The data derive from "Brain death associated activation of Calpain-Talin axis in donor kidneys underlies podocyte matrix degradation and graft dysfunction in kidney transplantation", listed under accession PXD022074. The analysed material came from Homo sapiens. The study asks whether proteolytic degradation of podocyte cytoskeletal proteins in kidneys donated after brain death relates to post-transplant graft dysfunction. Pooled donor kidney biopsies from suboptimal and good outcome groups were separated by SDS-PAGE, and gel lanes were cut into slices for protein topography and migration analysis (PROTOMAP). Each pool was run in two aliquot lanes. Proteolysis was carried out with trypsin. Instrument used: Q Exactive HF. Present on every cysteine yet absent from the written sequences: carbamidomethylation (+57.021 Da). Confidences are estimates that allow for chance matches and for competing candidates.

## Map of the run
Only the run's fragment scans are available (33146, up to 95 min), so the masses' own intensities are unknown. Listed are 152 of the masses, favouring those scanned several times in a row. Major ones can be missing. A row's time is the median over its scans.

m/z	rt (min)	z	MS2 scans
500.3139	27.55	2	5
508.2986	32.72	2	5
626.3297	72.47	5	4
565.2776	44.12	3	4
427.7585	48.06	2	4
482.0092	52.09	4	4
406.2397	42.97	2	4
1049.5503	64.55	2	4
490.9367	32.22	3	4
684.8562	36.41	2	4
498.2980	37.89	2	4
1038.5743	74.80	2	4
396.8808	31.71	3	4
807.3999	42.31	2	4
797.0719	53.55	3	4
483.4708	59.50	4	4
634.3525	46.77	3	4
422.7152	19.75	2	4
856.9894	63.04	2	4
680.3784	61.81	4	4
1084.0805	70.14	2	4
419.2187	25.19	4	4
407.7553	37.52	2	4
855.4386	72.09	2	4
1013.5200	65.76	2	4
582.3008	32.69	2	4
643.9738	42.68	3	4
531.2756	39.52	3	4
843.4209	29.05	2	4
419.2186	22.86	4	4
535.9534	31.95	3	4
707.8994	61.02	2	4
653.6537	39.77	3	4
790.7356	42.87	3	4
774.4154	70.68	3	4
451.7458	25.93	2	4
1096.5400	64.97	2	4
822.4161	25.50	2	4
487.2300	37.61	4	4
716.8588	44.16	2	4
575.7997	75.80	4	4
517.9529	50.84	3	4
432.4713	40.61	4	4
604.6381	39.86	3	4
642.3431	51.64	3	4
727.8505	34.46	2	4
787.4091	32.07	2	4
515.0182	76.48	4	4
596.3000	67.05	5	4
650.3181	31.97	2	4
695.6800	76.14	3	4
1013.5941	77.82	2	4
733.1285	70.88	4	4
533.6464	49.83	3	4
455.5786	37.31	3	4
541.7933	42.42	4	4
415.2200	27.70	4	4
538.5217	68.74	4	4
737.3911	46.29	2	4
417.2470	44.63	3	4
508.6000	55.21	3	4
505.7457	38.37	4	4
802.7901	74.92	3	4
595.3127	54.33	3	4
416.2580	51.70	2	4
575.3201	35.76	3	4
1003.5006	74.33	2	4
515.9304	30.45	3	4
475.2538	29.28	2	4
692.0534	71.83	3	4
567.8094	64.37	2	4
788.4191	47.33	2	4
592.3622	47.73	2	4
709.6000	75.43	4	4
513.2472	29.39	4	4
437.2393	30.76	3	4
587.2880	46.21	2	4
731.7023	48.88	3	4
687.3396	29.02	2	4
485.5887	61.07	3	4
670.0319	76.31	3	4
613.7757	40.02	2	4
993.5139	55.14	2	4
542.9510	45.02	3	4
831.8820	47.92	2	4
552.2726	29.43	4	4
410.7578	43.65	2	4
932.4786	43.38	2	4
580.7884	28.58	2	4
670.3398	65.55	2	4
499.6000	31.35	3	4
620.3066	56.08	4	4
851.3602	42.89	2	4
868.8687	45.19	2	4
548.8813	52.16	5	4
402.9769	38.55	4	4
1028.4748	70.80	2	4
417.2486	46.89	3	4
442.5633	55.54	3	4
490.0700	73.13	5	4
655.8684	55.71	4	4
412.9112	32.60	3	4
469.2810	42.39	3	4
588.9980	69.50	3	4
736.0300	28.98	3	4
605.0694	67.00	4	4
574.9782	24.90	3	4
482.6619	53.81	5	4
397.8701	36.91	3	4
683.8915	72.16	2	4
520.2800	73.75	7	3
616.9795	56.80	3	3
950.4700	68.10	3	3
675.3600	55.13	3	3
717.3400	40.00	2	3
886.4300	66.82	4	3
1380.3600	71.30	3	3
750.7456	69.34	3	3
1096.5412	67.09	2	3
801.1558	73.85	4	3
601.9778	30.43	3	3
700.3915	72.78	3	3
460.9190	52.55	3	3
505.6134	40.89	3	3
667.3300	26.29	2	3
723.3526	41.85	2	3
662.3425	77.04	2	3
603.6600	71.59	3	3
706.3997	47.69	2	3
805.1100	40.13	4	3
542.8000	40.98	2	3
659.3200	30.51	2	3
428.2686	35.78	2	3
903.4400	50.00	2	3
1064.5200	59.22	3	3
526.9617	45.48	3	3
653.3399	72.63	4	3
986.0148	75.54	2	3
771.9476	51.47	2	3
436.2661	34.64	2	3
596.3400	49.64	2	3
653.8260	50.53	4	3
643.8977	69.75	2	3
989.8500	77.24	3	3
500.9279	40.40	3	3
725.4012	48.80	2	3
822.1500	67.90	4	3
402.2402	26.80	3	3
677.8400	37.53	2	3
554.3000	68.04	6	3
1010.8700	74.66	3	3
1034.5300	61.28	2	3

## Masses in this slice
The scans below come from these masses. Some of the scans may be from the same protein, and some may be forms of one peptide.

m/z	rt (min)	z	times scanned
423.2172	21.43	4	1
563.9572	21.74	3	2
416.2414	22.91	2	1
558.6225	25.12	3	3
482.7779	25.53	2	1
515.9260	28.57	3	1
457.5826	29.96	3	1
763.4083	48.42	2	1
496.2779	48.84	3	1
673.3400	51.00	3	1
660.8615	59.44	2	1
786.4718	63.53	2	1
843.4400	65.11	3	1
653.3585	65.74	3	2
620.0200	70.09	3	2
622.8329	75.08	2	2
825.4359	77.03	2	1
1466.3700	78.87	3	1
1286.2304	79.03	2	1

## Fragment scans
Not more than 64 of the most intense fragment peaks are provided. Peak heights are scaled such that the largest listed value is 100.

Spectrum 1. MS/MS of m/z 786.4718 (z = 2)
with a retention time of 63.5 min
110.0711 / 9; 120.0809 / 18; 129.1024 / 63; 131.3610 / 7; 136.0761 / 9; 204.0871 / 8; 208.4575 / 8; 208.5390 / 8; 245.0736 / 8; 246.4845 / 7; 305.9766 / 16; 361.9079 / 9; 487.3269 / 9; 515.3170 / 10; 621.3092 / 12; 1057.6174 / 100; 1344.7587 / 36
Call: KVSSLPLLLPYWR
ID confidence: fairly confident, 90%
Interpreted peaks: imm. Y = 136.0761; a5 = 487.3269; b5 = 515.3170; y4 = 621.3092; y8 = 1057.6174; y11 = 1344.7587

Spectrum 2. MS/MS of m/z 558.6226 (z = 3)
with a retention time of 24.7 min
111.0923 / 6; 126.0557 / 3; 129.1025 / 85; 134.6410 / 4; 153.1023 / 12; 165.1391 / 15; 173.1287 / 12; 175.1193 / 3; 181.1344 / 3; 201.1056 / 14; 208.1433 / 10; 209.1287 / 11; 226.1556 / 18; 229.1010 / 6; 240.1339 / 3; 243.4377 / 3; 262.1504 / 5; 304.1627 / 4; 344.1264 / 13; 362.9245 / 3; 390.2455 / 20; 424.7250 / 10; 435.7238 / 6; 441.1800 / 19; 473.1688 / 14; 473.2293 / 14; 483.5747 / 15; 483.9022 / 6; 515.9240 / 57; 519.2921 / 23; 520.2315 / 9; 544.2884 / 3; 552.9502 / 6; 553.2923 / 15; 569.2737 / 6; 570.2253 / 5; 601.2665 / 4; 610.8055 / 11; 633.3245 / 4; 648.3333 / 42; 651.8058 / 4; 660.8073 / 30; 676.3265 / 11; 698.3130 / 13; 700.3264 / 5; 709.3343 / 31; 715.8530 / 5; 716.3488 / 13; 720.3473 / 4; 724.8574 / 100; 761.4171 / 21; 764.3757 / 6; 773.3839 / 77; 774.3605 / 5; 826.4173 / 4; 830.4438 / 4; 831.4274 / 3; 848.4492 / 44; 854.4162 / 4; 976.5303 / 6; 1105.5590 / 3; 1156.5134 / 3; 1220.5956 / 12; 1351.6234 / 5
Call: KPPMDEKSLEESRK
ID confidence: confident, 99%
Interpreted peaks: y1-H2O = 129.1025; b3-H2O²⁺ = 153.1023; int PM-CO = 201.1056; b2-H2O = 208.1433; b2-NH3 = 209.1287; b2 = 226.1556; int PM = 229.1010; int PMD = 344.1264; y3 = 390.2455; y7²⁺ = 424.7250; int PPMD = 441.1800; int PMDE = 473.1688; y12³⁺ = 483.5747; y13³⁺ = 515.9240; y4 = 519.2921; y9-H2O²⁺ = 544.2884; p-NH3³⁺ = 552.9502; y9²⁺ = 553.2923; b5 = 569.2737; int PPMDE = 570.2253; int PMDEK = 601.2665; y10²⁺ = 610.8055; y5 = 648.3333; y11²⁺ = 676.3265; b6 = 698.3130; y12-H2O²⁺ = 715.8530; y12-NH3²⁺ = 716.3488; y12²⁺ = 724.8574; y6 = 761.4171; b13²⁺ = 764.3757; y13²⁺ = 773.3839; b7 = 826.4173; y7-H2O = 830.4438; y7-NH3 = 831.4274; y7 = 848.4492; y8 = 976.5303; y10 = 1220.5956

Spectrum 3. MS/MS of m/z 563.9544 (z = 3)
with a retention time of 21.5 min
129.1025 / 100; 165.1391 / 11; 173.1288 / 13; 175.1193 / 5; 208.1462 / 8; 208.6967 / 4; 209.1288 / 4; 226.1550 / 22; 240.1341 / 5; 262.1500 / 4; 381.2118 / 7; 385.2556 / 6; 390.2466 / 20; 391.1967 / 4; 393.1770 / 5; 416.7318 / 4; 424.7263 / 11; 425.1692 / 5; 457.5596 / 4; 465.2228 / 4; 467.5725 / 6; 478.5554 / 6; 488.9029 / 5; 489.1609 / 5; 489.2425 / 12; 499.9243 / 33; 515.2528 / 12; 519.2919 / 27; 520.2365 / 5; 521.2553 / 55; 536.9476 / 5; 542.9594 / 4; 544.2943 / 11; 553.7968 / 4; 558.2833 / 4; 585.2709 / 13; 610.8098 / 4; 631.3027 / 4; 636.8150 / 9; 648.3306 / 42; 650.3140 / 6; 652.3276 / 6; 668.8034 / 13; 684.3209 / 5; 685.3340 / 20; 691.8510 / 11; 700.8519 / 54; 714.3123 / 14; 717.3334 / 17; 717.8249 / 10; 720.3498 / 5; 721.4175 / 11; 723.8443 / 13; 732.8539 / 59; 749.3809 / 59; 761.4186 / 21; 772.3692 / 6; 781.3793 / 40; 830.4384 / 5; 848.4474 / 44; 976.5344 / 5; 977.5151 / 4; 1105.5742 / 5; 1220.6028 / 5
Relative to scan 2, this peptide measures about 16.00 Da heavier. The peaks in common include that scan's y4, y5, y6, y7, y7²⁺, y8, y10 and y10²⁺. Moved by the same mass, divided by the ion's charge: that scan's b5 to 585.2709, b6 to 714.3123, b13²⁺ to 772.3692, y11²⁺ to 684.3209, y12²⁺ to 732.8539.
Call: KPPM(+15.99)DEKSLEESRK
ID confidence: confident, 99%
Interpreted peaks: y1-H2O = 129.1025; b2-H2O = 208.1462; b2-NH3 = 209.1288; b2 = 226.1550; y6²⁺ = 381.2118; y3 = 390.2466; y7²⁺ = 424.7263; b8²⁺ = 465.2228; y12³⁺ = 488.9029; int PM(+15.99)DE = 489.1609; y4 = 519.2919; y13³⁺ = 521.2553; y9-H2O²⁺ = 544.2943; p-NH3³⁺ = 558.2833; b5 = 585.2709; y10²⁺ = 610.8098; y5-NH3 = 631.3027; y5 = 648.3306; b6-CH4SO = 650.3140; y11-CH4SO²⁺ = 652.3276; y11²⁺ = 684.3209; y12-CH4SO²⁺ = 700.8519; b6 = 714.3123; y12-H2O²⁺ = 723.8443; y12²⁺ = 732.8539; y13-CH4SO²⁺ = 749.3809; y6 = 761.4186; b13²⁺ = 772.3692; y13²⁺ = 781.3793; y7-H2O = 830.4384; y7 = 848.4474; y8 = 976.5344; y9 = 1105.5742; y10 = 1220.6028

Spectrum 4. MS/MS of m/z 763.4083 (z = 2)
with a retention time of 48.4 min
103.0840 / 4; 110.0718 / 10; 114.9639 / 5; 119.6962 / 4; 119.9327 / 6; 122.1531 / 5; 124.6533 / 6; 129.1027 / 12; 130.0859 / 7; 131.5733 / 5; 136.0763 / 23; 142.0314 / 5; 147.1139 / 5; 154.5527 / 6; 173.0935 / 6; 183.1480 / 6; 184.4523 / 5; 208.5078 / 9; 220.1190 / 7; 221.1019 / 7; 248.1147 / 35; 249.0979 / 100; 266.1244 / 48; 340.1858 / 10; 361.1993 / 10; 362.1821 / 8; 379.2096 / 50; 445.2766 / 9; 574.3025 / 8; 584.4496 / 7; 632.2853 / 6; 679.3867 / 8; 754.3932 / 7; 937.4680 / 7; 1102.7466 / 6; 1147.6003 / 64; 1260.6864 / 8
Call: QHIPLEEYAANLK
ID confidence: confident, 99%
Interpreted peaks: imm. H = 110.0718; y1-H2O = 129.1027; y1-NH3 = 130.0859; imm. Y = 136.0763; y1 = 147.1139; b2-H2O = 248.1147; b2-NH3 = 249.0979; b2 = 266.1244; y6²⁺ = 340.1858; b3-H2O = 361.1993; b3-NH3 = 362.1821; b3 = 379.2096; y4 = 445.2766; y10²⁺ = 574.3025; y6 = 679.3867; p-H2O²⁺ = 754.3932; y8 = 937.4680; y10 = 1147.6003; y11 = 1260.6864

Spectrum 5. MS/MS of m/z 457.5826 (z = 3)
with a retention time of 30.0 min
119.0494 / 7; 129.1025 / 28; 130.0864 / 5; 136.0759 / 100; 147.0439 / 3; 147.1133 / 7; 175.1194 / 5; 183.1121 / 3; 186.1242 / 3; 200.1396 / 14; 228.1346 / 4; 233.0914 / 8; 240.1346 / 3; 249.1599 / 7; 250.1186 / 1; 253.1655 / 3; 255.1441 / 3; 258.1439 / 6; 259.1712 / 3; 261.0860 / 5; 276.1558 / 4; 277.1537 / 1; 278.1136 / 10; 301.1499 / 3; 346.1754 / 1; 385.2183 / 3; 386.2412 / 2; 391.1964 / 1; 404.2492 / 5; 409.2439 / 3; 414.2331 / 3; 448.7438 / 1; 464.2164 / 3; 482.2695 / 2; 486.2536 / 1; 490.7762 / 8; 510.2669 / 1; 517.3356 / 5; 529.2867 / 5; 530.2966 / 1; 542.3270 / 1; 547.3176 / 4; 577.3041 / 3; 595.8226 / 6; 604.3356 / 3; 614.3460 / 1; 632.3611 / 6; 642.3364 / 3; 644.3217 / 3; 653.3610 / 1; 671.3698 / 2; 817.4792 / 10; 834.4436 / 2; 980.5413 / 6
Call: YNLYGKDIKEK
ID confidence: confident, 99%
Interpreted peaks: y1-H2O = 129.1025; y1-NH3 = 130.0864; imm. Y = 136.0759; y1 = 147.1133; int GK = 186.1242; int NL-CO = 200.1396; int NL = 228.1346; int LY-CO = 249.1599; a2 = 250.1186; y2-H2O = 258.1439; y4²⁺ = 259.1712; b2-NH3 = 261.0860; y2 = 276.1558; int LY = 277.1537; b2 = 278.1136; int GKD = 301.1499; y3-H2O = 386.2412; b3 = 391.1964; y3 = 404.2492; y7²⁺ = 409.2439; int GKDI = 414.2331; int YGKD = 464.2164; int DIKE = 486.2536; y8²⁺ = 490.7762; y4 = 517.3356; y9²⁺ = 547.3176; y10-NH3²⁺ = 595.8226; y10²⁺ = 604.3356; y5-H2O = 614.3460; y5 = 632.3611; y7 = 817.4792; y8 = 980.5413

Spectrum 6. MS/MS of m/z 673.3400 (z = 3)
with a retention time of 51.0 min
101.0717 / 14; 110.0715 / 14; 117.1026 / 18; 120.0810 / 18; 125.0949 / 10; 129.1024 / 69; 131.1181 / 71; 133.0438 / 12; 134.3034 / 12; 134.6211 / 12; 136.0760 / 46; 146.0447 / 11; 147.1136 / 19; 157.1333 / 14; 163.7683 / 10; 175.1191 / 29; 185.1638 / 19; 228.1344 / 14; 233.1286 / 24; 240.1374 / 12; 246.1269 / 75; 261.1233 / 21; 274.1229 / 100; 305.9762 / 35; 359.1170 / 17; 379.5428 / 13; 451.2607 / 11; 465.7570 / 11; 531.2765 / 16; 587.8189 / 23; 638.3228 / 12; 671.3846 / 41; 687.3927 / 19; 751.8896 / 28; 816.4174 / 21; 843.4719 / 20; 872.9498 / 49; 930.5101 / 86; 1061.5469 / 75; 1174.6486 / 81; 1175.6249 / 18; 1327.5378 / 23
Call: ICLEDNVLMSGVKNNVGR
ID confidence: fairly confident, 90%
Interpreted peaks: imm. C(cam) = 133.0438; y1 = 175.1191; a2 = 246.1269; b2 = 274.1229; int EDN = 359.1170; y9²⁺ = 465.7570; y10²⁺ = 531.2765; y11²⁺ = 587.8189; y6 = 687.3927; y14²⁺ = 751.8896; y15²⁺ = 816.4174; y8 = 843.4719; y16²⁺ = 872.9498; y9 = 930.5101; y10 = 1061.5469; y11 = 1174.6486

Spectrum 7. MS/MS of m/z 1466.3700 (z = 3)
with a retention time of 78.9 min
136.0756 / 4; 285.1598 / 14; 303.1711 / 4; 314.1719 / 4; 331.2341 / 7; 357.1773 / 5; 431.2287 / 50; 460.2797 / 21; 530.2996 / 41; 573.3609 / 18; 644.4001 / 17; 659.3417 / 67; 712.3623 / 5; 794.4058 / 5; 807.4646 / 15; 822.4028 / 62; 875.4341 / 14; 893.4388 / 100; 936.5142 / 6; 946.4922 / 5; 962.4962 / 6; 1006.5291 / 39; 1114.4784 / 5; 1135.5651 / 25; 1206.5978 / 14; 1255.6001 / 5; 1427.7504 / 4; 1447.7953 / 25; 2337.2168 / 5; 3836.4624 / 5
Call: not identified

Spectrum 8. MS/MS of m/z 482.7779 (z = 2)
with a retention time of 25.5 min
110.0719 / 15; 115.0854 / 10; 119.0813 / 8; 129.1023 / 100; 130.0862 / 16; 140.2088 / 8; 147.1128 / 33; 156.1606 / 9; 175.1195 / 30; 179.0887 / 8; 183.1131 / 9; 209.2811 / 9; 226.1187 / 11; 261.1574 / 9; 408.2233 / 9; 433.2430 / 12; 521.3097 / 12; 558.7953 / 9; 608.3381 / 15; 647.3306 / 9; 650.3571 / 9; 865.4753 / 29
Call: VSKEIFNK
ID confidence: confident, 99%
Interpreted peaks: y1-H2O = 129.1023; y1-NH3 = 130.0862; y1 = 147.1128; y2 = 261.1574; y3 = 408.2233; y7²⁺ = 433.2430; y4 = 521.3097; y5 = 650.3571; y7 = 865.4753

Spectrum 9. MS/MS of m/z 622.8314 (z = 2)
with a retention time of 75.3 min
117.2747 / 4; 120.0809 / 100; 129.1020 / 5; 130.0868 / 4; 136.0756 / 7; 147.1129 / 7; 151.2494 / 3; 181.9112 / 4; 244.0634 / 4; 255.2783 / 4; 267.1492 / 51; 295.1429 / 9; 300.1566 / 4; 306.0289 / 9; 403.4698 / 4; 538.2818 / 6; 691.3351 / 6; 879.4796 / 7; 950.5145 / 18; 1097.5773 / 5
Call: FFADLLDYIK
ID confidence: confident, 99%
Interpreted peaks: imm. F = 120.0809; y1-H2O = 129.1020; y1-NH3 = 130.0868; imm. Y = 136.0756; y1 = 147.1129; a2 = 267.1492; b2 = 295.1429; int ADL = 300.1566; y4 = 538.2818; y7 = 879.4796; y8 = 950.5145; y9 = 1097.5773

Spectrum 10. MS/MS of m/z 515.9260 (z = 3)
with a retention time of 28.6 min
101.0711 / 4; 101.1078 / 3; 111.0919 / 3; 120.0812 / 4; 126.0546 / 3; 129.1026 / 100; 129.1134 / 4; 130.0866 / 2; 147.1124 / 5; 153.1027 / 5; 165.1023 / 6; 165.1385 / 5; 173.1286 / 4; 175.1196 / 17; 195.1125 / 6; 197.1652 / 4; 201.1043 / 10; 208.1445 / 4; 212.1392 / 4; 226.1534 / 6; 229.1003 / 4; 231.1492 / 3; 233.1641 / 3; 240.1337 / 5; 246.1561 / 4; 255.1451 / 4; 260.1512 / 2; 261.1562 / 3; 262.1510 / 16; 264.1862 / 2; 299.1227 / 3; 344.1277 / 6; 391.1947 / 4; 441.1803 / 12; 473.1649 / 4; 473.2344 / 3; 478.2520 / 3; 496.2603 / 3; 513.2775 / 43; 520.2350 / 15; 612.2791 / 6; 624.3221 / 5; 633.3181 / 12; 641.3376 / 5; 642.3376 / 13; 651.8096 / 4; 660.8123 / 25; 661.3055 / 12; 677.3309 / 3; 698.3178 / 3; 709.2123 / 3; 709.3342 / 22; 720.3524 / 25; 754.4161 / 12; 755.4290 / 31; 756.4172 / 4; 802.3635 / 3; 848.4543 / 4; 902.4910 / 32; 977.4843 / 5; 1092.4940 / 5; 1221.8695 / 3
Compared with scan 2, this peptide measures about 128.09 Da lighter. Recurring here: that scan's b2 and b6. Shifted by that mass: that scan's y3 to 262.1510 (y2 here), y4 to 391.1947 (y3 here), y5 to 520.2350 (y4 here), y6 to 633.3181 (y5 here), y7 to 720.3524 (y6 here).
Call: KPPMDEKSLEESR
ID confidence: confident, 99%
Interpreted peaks: a1 = 101.1078; imm. R = 129.1134; b3-H2O²⁺ = 153.1027; y1 = 175.1196; b2-H2O = 208.1445; b2 = 226.1534; y2 = 262.1510; int PMD = 344.1277; y3 = 391.1947; int PPMD = 441.1803; y4 = 520.2350; y10²⁺ = 612.2791; y5 = 633.3181; y11-H2O²⁺ = 651.8096; y11²⁺ = 660.8123; b12-H2O²⁺ = 677.3309; b6 = 698.3178; y12²⁺ = 709.3342; y6 = 720.3524; y7 = 848.4543; y8 = 977.4843

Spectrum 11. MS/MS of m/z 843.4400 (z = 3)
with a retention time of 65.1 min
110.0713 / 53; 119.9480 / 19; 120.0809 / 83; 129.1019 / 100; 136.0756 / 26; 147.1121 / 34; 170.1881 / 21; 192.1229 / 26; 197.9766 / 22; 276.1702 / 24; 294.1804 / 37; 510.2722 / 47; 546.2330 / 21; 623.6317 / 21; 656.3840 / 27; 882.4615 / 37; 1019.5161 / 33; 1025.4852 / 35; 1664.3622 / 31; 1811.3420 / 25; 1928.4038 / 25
Call: unassigned

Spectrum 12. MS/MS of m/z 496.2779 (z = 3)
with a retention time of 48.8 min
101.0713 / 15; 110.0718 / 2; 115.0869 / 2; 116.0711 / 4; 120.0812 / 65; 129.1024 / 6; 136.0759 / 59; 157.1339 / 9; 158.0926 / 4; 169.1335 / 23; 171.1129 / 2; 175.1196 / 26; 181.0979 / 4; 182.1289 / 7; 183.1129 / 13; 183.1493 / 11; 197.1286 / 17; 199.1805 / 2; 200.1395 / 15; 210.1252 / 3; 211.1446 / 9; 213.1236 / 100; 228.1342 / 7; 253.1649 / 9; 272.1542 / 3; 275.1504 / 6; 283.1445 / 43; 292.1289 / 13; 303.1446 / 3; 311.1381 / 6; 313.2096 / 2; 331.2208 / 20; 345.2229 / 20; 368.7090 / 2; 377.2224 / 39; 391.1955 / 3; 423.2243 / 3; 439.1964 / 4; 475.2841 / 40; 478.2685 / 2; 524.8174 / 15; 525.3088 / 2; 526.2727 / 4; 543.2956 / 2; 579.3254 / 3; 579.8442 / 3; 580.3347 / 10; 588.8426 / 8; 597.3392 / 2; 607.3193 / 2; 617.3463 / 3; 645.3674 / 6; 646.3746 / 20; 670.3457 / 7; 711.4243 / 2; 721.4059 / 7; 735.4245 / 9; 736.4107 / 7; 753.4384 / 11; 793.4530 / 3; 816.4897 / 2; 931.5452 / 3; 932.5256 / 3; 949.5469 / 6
Call: FYQVPVPLPDRR
ID confidence: confident, 99%
Interpreted peaks: imm. Q = 101.0713; imm. F = 120.0812; imm. Y = 136.0759; y1-NH3 = 158.0926; int VP-CO = 169.1335; y1 = 175.1196; int PL-CO = 183.1493; int VP = 197.1286; int QV-CO = 200.1395; int PL = 211.1446; int QV = 228.1342; y4²⁺ = 272.1542; a2 = 283.1445; int YQ = 292.1289; b2 = 311.1381; y2-H2O = 313.2096; y2 = 331.2208; y6-NH3²⁺ = 368.7090; y6²⁺ = 377.2224; int YQV = 391.1955; int PLPD = 423.2243; b3 = 439.1964; y8²⁺ = 475.2841; y9²⁺ = 524.8174; y4-NH3 = 526.2727; y4 = 543.2956; int PLPDR = 579.3254; y10-H2O²⁺ = 579.8442; y10-NH3²⁺ = 580.3347; y10²⁺ = 588.8426; y6-H2O = 735.4245; y6-NH3 = 736.4107; y6 = 753.4384; y8-H2O = 931.5452; y8-NH3 = 932.5256; y8 = 949.5469

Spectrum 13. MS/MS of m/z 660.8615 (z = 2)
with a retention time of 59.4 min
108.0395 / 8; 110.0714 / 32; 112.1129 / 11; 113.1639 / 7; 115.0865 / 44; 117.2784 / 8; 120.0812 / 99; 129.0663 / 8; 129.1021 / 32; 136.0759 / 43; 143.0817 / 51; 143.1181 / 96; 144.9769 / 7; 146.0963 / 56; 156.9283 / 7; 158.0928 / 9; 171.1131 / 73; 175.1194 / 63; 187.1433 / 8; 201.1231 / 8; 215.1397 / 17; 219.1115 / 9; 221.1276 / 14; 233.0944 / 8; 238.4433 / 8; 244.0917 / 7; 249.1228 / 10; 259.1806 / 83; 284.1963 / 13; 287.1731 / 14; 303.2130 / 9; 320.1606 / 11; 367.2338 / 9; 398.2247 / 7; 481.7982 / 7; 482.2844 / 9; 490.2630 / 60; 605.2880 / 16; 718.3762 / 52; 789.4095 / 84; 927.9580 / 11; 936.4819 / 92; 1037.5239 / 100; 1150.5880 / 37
Call: AVLTFALDSVER
ID confidence: confident, 99%
Interpreted peaks: imm. F = 120.0812; a2 = 143.1181; y1-NH3 = 158.0928; b2 = 171.1131; y1 = 175.1194; int LT-CO = 187.1433; int LT = 215.1397; int FA = 219.1115; int TF-CO = 221.1276; int TF = 249.1228; b3 = 284.1963; int TFA = 320.1606; b4-H2O = 367.2338; y4 = 490.2630; y5 = 605.2880; y6 = 718.3762; y7 = 789.4095; y8 = 936.4819; y9 = 1037.5239

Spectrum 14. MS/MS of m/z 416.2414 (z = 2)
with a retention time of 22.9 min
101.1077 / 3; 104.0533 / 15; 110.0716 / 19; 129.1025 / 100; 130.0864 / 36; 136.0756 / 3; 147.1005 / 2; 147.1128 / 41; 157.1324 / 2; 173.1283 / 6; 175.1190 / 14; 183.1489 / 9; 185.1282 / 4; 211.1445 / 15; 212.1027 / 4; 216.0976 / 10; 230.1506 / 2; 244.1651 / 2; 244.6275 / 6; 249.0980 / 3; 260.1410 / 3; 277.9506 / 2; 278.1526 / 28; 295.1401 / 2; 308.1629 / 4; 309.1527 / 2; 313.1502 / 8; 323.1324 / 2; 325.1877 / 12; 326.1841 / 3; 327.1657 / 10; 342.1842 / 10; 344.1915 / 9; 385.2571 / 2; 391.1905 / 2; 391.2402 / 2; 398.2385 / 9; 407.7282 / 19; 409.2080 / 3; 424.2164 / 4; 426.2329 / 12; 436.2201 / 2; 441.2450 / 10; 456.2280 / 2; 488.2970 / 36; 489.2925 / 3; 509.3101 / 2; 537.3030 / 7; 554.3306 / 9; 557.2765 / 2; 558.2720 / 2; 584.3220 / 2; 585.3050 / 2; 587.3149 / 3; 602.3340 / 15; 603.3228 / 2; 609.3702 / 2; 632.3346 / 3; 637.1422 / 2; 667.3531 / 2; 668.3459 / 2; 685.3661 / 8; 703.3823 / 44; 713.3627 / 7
Call: KTNPLMK
ID confidence: confident, 99%
Interpreted peaks: a1 = 101.1077; imm. M = 104.0533; y1-H2O = 129.1025; y1-NH3 = 130.0864; y1 = 147.1128; int PL-CO = 183.1489; int PL = 211.1445; int NP = 212.1027; int TN = 216.0976; b2 = 230.1506; y2-H2O = 260.1410; y2 = 278.1526; int TNP-H2O = 295.1401; int TNP = 313.1502; int NPL = 325.1877; b3-H2O = 326.1841; b3-NH3 = 327.1657; int PLM = 342.1842; b3 = 344.1915; y3 = 391.2402; p-NH3²⁺ = 407.7282; b4-NH3 = 424.2164; int TNPL = 426.2329; b4 = 441.2450; int NPLM = 456.2280; y4 = 488.2970; b5-NH3 = 537.3030; b5 = 554.3306; y5-NH3 = 585.3050; y5 = 602.3340; b6-H2O = 667.3531; b6-NH3 = 668.3459; b6 = 685.3661; y6 = 703.3823

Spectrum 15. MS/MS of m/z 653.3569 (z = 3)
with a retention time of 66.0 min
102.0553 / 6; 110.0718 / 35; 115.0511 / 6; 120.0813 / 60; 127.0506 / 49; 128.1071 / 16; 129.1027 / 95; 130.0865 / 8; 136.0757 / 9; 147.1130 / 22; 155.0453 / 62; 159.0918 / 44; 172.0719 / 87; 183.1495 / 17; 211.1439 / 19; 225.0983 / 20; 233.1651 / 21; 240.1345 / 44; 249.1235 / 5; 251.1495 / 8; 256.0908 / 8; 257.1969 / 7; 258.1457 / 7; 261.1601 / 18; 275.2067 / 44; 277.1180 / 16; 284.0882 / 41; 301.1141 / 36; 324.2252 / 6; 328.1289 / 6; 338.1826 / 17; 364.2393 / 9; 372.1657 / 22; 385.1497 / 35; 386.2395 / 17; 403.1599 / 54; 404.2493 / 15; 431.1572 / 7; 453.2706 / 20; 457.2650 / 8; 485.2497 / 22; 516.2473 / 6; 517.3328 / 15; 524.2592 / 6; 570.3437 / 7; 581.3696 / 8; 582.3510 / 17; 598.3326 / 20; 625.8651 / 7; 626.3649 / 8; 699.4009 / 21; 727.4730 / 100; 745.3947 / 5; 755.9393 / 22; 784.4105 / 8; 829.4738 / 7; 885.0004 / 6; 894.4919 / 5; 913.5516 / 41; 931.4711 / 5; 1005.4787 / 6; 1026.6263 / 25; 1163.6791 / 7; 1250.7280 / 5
Call: GNEFLFSHLWPLIEKK
ID confidence: confident, 99%
Interpreted peaks: imm. E = 102.0553; imm. H = 110.0718; imm. F = 120.0813; y1-H2O = 129.1027; y1-NH3 = 130.0865; y1 = 147.1130; b2-NH3 = 155.0453; imm. W = 159.0918; b2 = 172.0719; int PL-CO = 183.1495; int PL = 211.1439; int SH = 225.0983; int FL-CO = 233.1651; int EK-H2O = 240.1345; int EF-CO = 249.1235; int HL = 251.1495; y2-H2O = 257.1969; int EK = 258.1457; int FL = 261.1601; y2 = 275.2067; int EF = 277.1180; b3-NH3 = 284.0882; b3 = 301.1141; int PLI = 324.2252; int SHL = 338.1826; y6²⁺ = 364.2393; int FSH = 372.1657; y3-H2O = 386.2395; y3 = 404.2493; b4-NH3 = 431.1572; int PLIE = 453.2706; int LFSH = 485.2497; y4 = 517.3328; int SHLW = 524.2592; int PLIEK = 581.3696; y9²⁺ = 582.3510; y10²⁺ = 625.8651; y10²⁺ 13C = 626.3649; y11²⁺ = 699.4009; y6 = 727.4730; y12²⁺ = 755.9393; y13²⁺ = 829.4738; y14-H2O²⁺ = 885.0004; y7 = 913.5516; y8 = 1026.6263; y9 = 1163.6791; y10 = 1250.7280

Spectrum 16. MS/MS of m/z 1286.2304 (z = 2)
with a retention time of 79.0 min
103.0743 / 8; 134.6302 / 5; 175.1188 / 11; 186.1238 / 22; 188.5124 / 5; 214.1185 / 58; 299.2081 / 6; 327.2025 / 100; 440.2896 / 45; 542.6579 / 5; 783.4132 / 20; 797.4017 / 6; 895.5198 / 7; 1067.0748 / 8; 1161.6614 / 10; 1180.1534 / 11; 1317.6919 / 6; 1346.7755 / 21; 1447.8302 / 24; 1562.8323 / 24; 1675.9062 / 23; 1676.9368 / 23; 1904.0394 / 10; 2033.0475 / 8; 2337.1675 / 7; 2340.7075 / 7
Call: NVLIVEDIIDTGKTMQTLLSLVR
ID confidence: fairly confident, 90%
Interpreted peaks: y1 = 175.1188; a2 = 186.1238; b2 = 214.1185; a3 = 299.2081; b3 = 327.2025; b4 = 440.2896; b7 = 783.4132; y10 = 1161.6614; y12 = 1346.7755; y13 = 1447.8302; y14 = 1562.8323; y17 = 1904.0394

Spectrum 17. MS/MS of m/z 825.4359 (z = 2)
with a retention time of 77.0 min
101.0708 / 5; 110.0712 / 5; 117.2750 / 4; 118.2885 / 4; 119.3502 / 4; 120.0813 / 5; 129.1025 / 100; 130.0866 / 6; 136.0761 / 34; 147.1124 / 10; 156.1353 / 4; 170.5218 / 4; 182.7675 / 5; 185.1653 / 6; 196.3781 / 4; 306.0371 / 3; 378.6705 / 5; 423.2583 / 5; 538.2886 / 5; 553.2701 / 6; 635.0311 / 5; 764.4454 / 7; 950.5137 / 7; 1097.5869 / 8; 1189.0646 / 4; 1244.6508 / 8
Compared with scan 9, the neutral mass is about 405.21 Da heavier. Shared peaks include that scan's y1, y4, y8 and y9.
Call: GGYKFFADLLDYIK
ID confidence: confident, 99%
Interpreted peaks: imm. F = 120.0813; y1-H2O = 129.1025; y1-NH3 = 130.0866; imm. Y = 136.0761; y1 = 147.1124; y3 = 423.2583; y4 = 538.2886; b5 = 553.2701; y6 = 764.4454; y8 = 950.5137; y9 = 1097.5869; y10 = 1244.6508

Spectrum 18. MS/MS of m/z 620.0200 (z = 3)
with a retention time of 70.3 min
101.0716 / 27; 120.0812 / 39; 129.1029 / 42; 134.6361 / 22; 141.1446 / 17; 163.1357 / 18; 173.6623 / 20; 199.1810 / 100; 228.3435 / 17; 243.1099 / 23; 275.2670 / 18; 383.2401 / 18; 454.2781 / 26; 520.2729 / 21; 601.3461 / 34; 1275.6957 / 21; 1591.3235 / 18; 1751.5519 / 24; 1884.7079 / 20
Call: LLGGQLGLEDFIFAHVK selected as M+1
ID confidence: tentative, 45%
Runners-up: LLGGQIGLEDFIFAHVK selected as M+1, tentative, 45%
Mass alone cannot separate the I and L versions.
Interpreted peaks, assuming the first: imm. Q = 101.0716; imm. F = 120.0812; y1-H2O = 129.1029; a2 = 199.1810; int GGQ = 243.1099; y3 = 383.2401; y4 = 454.2781; y5 = 601.3461; y11 = 1275.6957

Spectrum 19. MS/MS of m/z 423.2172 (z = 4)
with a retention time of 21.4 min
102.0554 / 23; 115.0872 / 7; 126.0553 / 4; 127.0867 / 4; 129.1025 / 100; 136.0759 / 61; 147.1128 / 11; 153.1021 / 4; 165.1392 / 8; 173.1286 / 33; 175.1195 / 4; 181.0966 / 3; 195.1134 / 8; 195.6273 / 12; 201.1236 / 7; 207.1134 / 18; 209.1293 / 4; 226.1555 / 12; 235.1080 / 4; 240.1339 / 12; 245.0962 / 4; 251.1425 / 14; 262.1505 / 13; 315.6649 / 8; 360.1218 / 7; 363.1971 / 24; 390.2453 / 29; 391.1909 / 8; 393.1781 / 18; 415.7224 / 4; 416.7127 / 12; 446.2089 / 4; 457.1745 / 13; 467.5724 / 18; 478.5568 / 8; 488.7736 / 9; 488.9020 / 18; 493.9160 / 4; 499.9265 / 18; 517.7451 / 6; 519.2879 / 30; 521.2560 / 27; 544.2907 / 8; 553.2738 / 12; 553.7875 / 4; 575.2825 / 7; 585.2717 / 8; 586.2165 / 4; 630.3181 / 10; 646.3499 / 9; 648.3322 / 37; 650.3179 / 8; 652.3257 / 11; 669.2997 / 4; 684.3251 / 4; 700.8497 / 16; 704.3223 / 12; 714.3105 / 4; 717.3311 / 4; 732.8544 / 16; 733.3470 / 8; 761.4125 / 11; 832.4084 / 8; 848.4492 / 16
The same neutral mass as scan 3, at another charge and at about the same time. The peaks in common include that scan's y4, y5, y6, y7, y11²⁺, y12²⁺, y12³⁺ and y13³⁺.
Call: KPPM(+15.99)DEKSLEESRK
ID confidence: confident, 99%
Interpreted peaks: imm. E = 102.0554; y1-H2O = 129.1025; y1 = 147.1128; b3-H2O²⁺ = 153.1021; y3²⁺ = 195.6273; b2-NH3 = 209.1293; b2 = 226.1555; y4-H2O²⁺ = 251.1425; y5-H2O²⁺ = 315.6649; int PM(+15.99)D = 360.1218; y3 = 390.2453; b10³⁺ = 391.1909; y7-H2O²⁺ = 415.7224; int PPM(+15.99)D = 457.1745; y8²⁺ = 488.7736; y12³⁺ = 488.9020; y4 = 519.2879; y13³⁺ = 521.2560; y9-H2O²⁺ = 544.2907; b5 = 585.2717; int PPM(+15.99)DE = 586.2165; y5-H2O = 630.3181; y5 = 648.3322; b6-CH4SO = 650.3179; y11-CH4SO²⁺ = 652.3257; y11²⁺ = 684.3251; y12-CH4SO²⁺ = 700.8497; b6 = 714.3105; y12²⁺ = 732.8544; y6 = 761.4125; y7 = 848.4492

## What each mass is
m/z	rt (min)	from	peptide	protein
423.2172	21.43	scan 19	KPPM(+15.99)DEKSLEESRK	GSTA2
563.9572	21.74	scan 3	KPPM(+15.99)DEKSLEESRK	GSTA2
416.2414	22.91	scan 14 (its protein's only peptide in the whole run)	KTNPLMK	MT-CYB (rests on one peptide)
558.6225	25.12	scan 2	KPPMDEKSLEESRK	GSTA2
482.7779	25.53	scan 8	VSKEIFNK	EXOSC5
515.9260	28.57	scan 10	KPPMDEKSLEESR	GSTA2
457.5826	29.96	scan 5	YNLYGKDIKEK	GSTA2
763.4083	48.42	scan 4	QHIPLEEYAANLK	IAH1
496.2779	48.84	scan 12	FYQVPVPLPDRR	MRPS7
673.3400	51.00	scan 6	ICLEDNVLMSGVKNNVGR	FAM3C
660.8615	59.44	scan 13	AVLTFALDSVER	EXOSC5
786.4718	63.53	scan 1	KVSSLPLLLPYWR	IAH1
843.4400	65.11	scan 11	unassigned	-
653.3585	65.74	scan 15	GNEFLFSHLWPLIEKK	IAH1
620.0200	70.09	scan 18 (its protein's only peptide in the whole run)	LLGGQLGLEDFIFAHVK selected as M+1 (I or L uncertain)	GIPC2 (or a close relative) (rests on one peptide)
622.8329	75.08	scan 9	FFADLLDYIK	HPRT1
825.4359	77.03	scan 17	GGYKFFADLLDYIK	HPRT1
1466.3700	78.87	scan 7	unassigned	-
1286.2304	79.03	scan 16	NVLIVEDIIDTGKTMQTLLSLVR	HPRT1

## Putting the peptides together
- Scans 1, 4 and 15: 3 peptides of Isoamyl acetate-hydrolyzing esterase 1 homolog (IAH1, Q2TAA2). These scans cover residues 100-112 and 204-231 of its 248 residues.
- Scans 2, 3, 5, 10 and 19: 3 peptides of Glutathione S-transferase A2 (GSTA2, P09210). These scans cover residues 79-89 and 205-218 of its 222 residues.
- Scans 8 and 13: 2 peptides of Exosome complex component RRP46 (EXOSC5, Q9NQT4). These scans cover residues 66-73 and 179-190 of its 235 residues.
- Scans 9, 16 and 17: 3 peptides of Hypoxanthine-guanine phosphoribosyltransferase (HPRT1, P00492). These scans cover residues 70-83 and 129-151 of its 218 residues.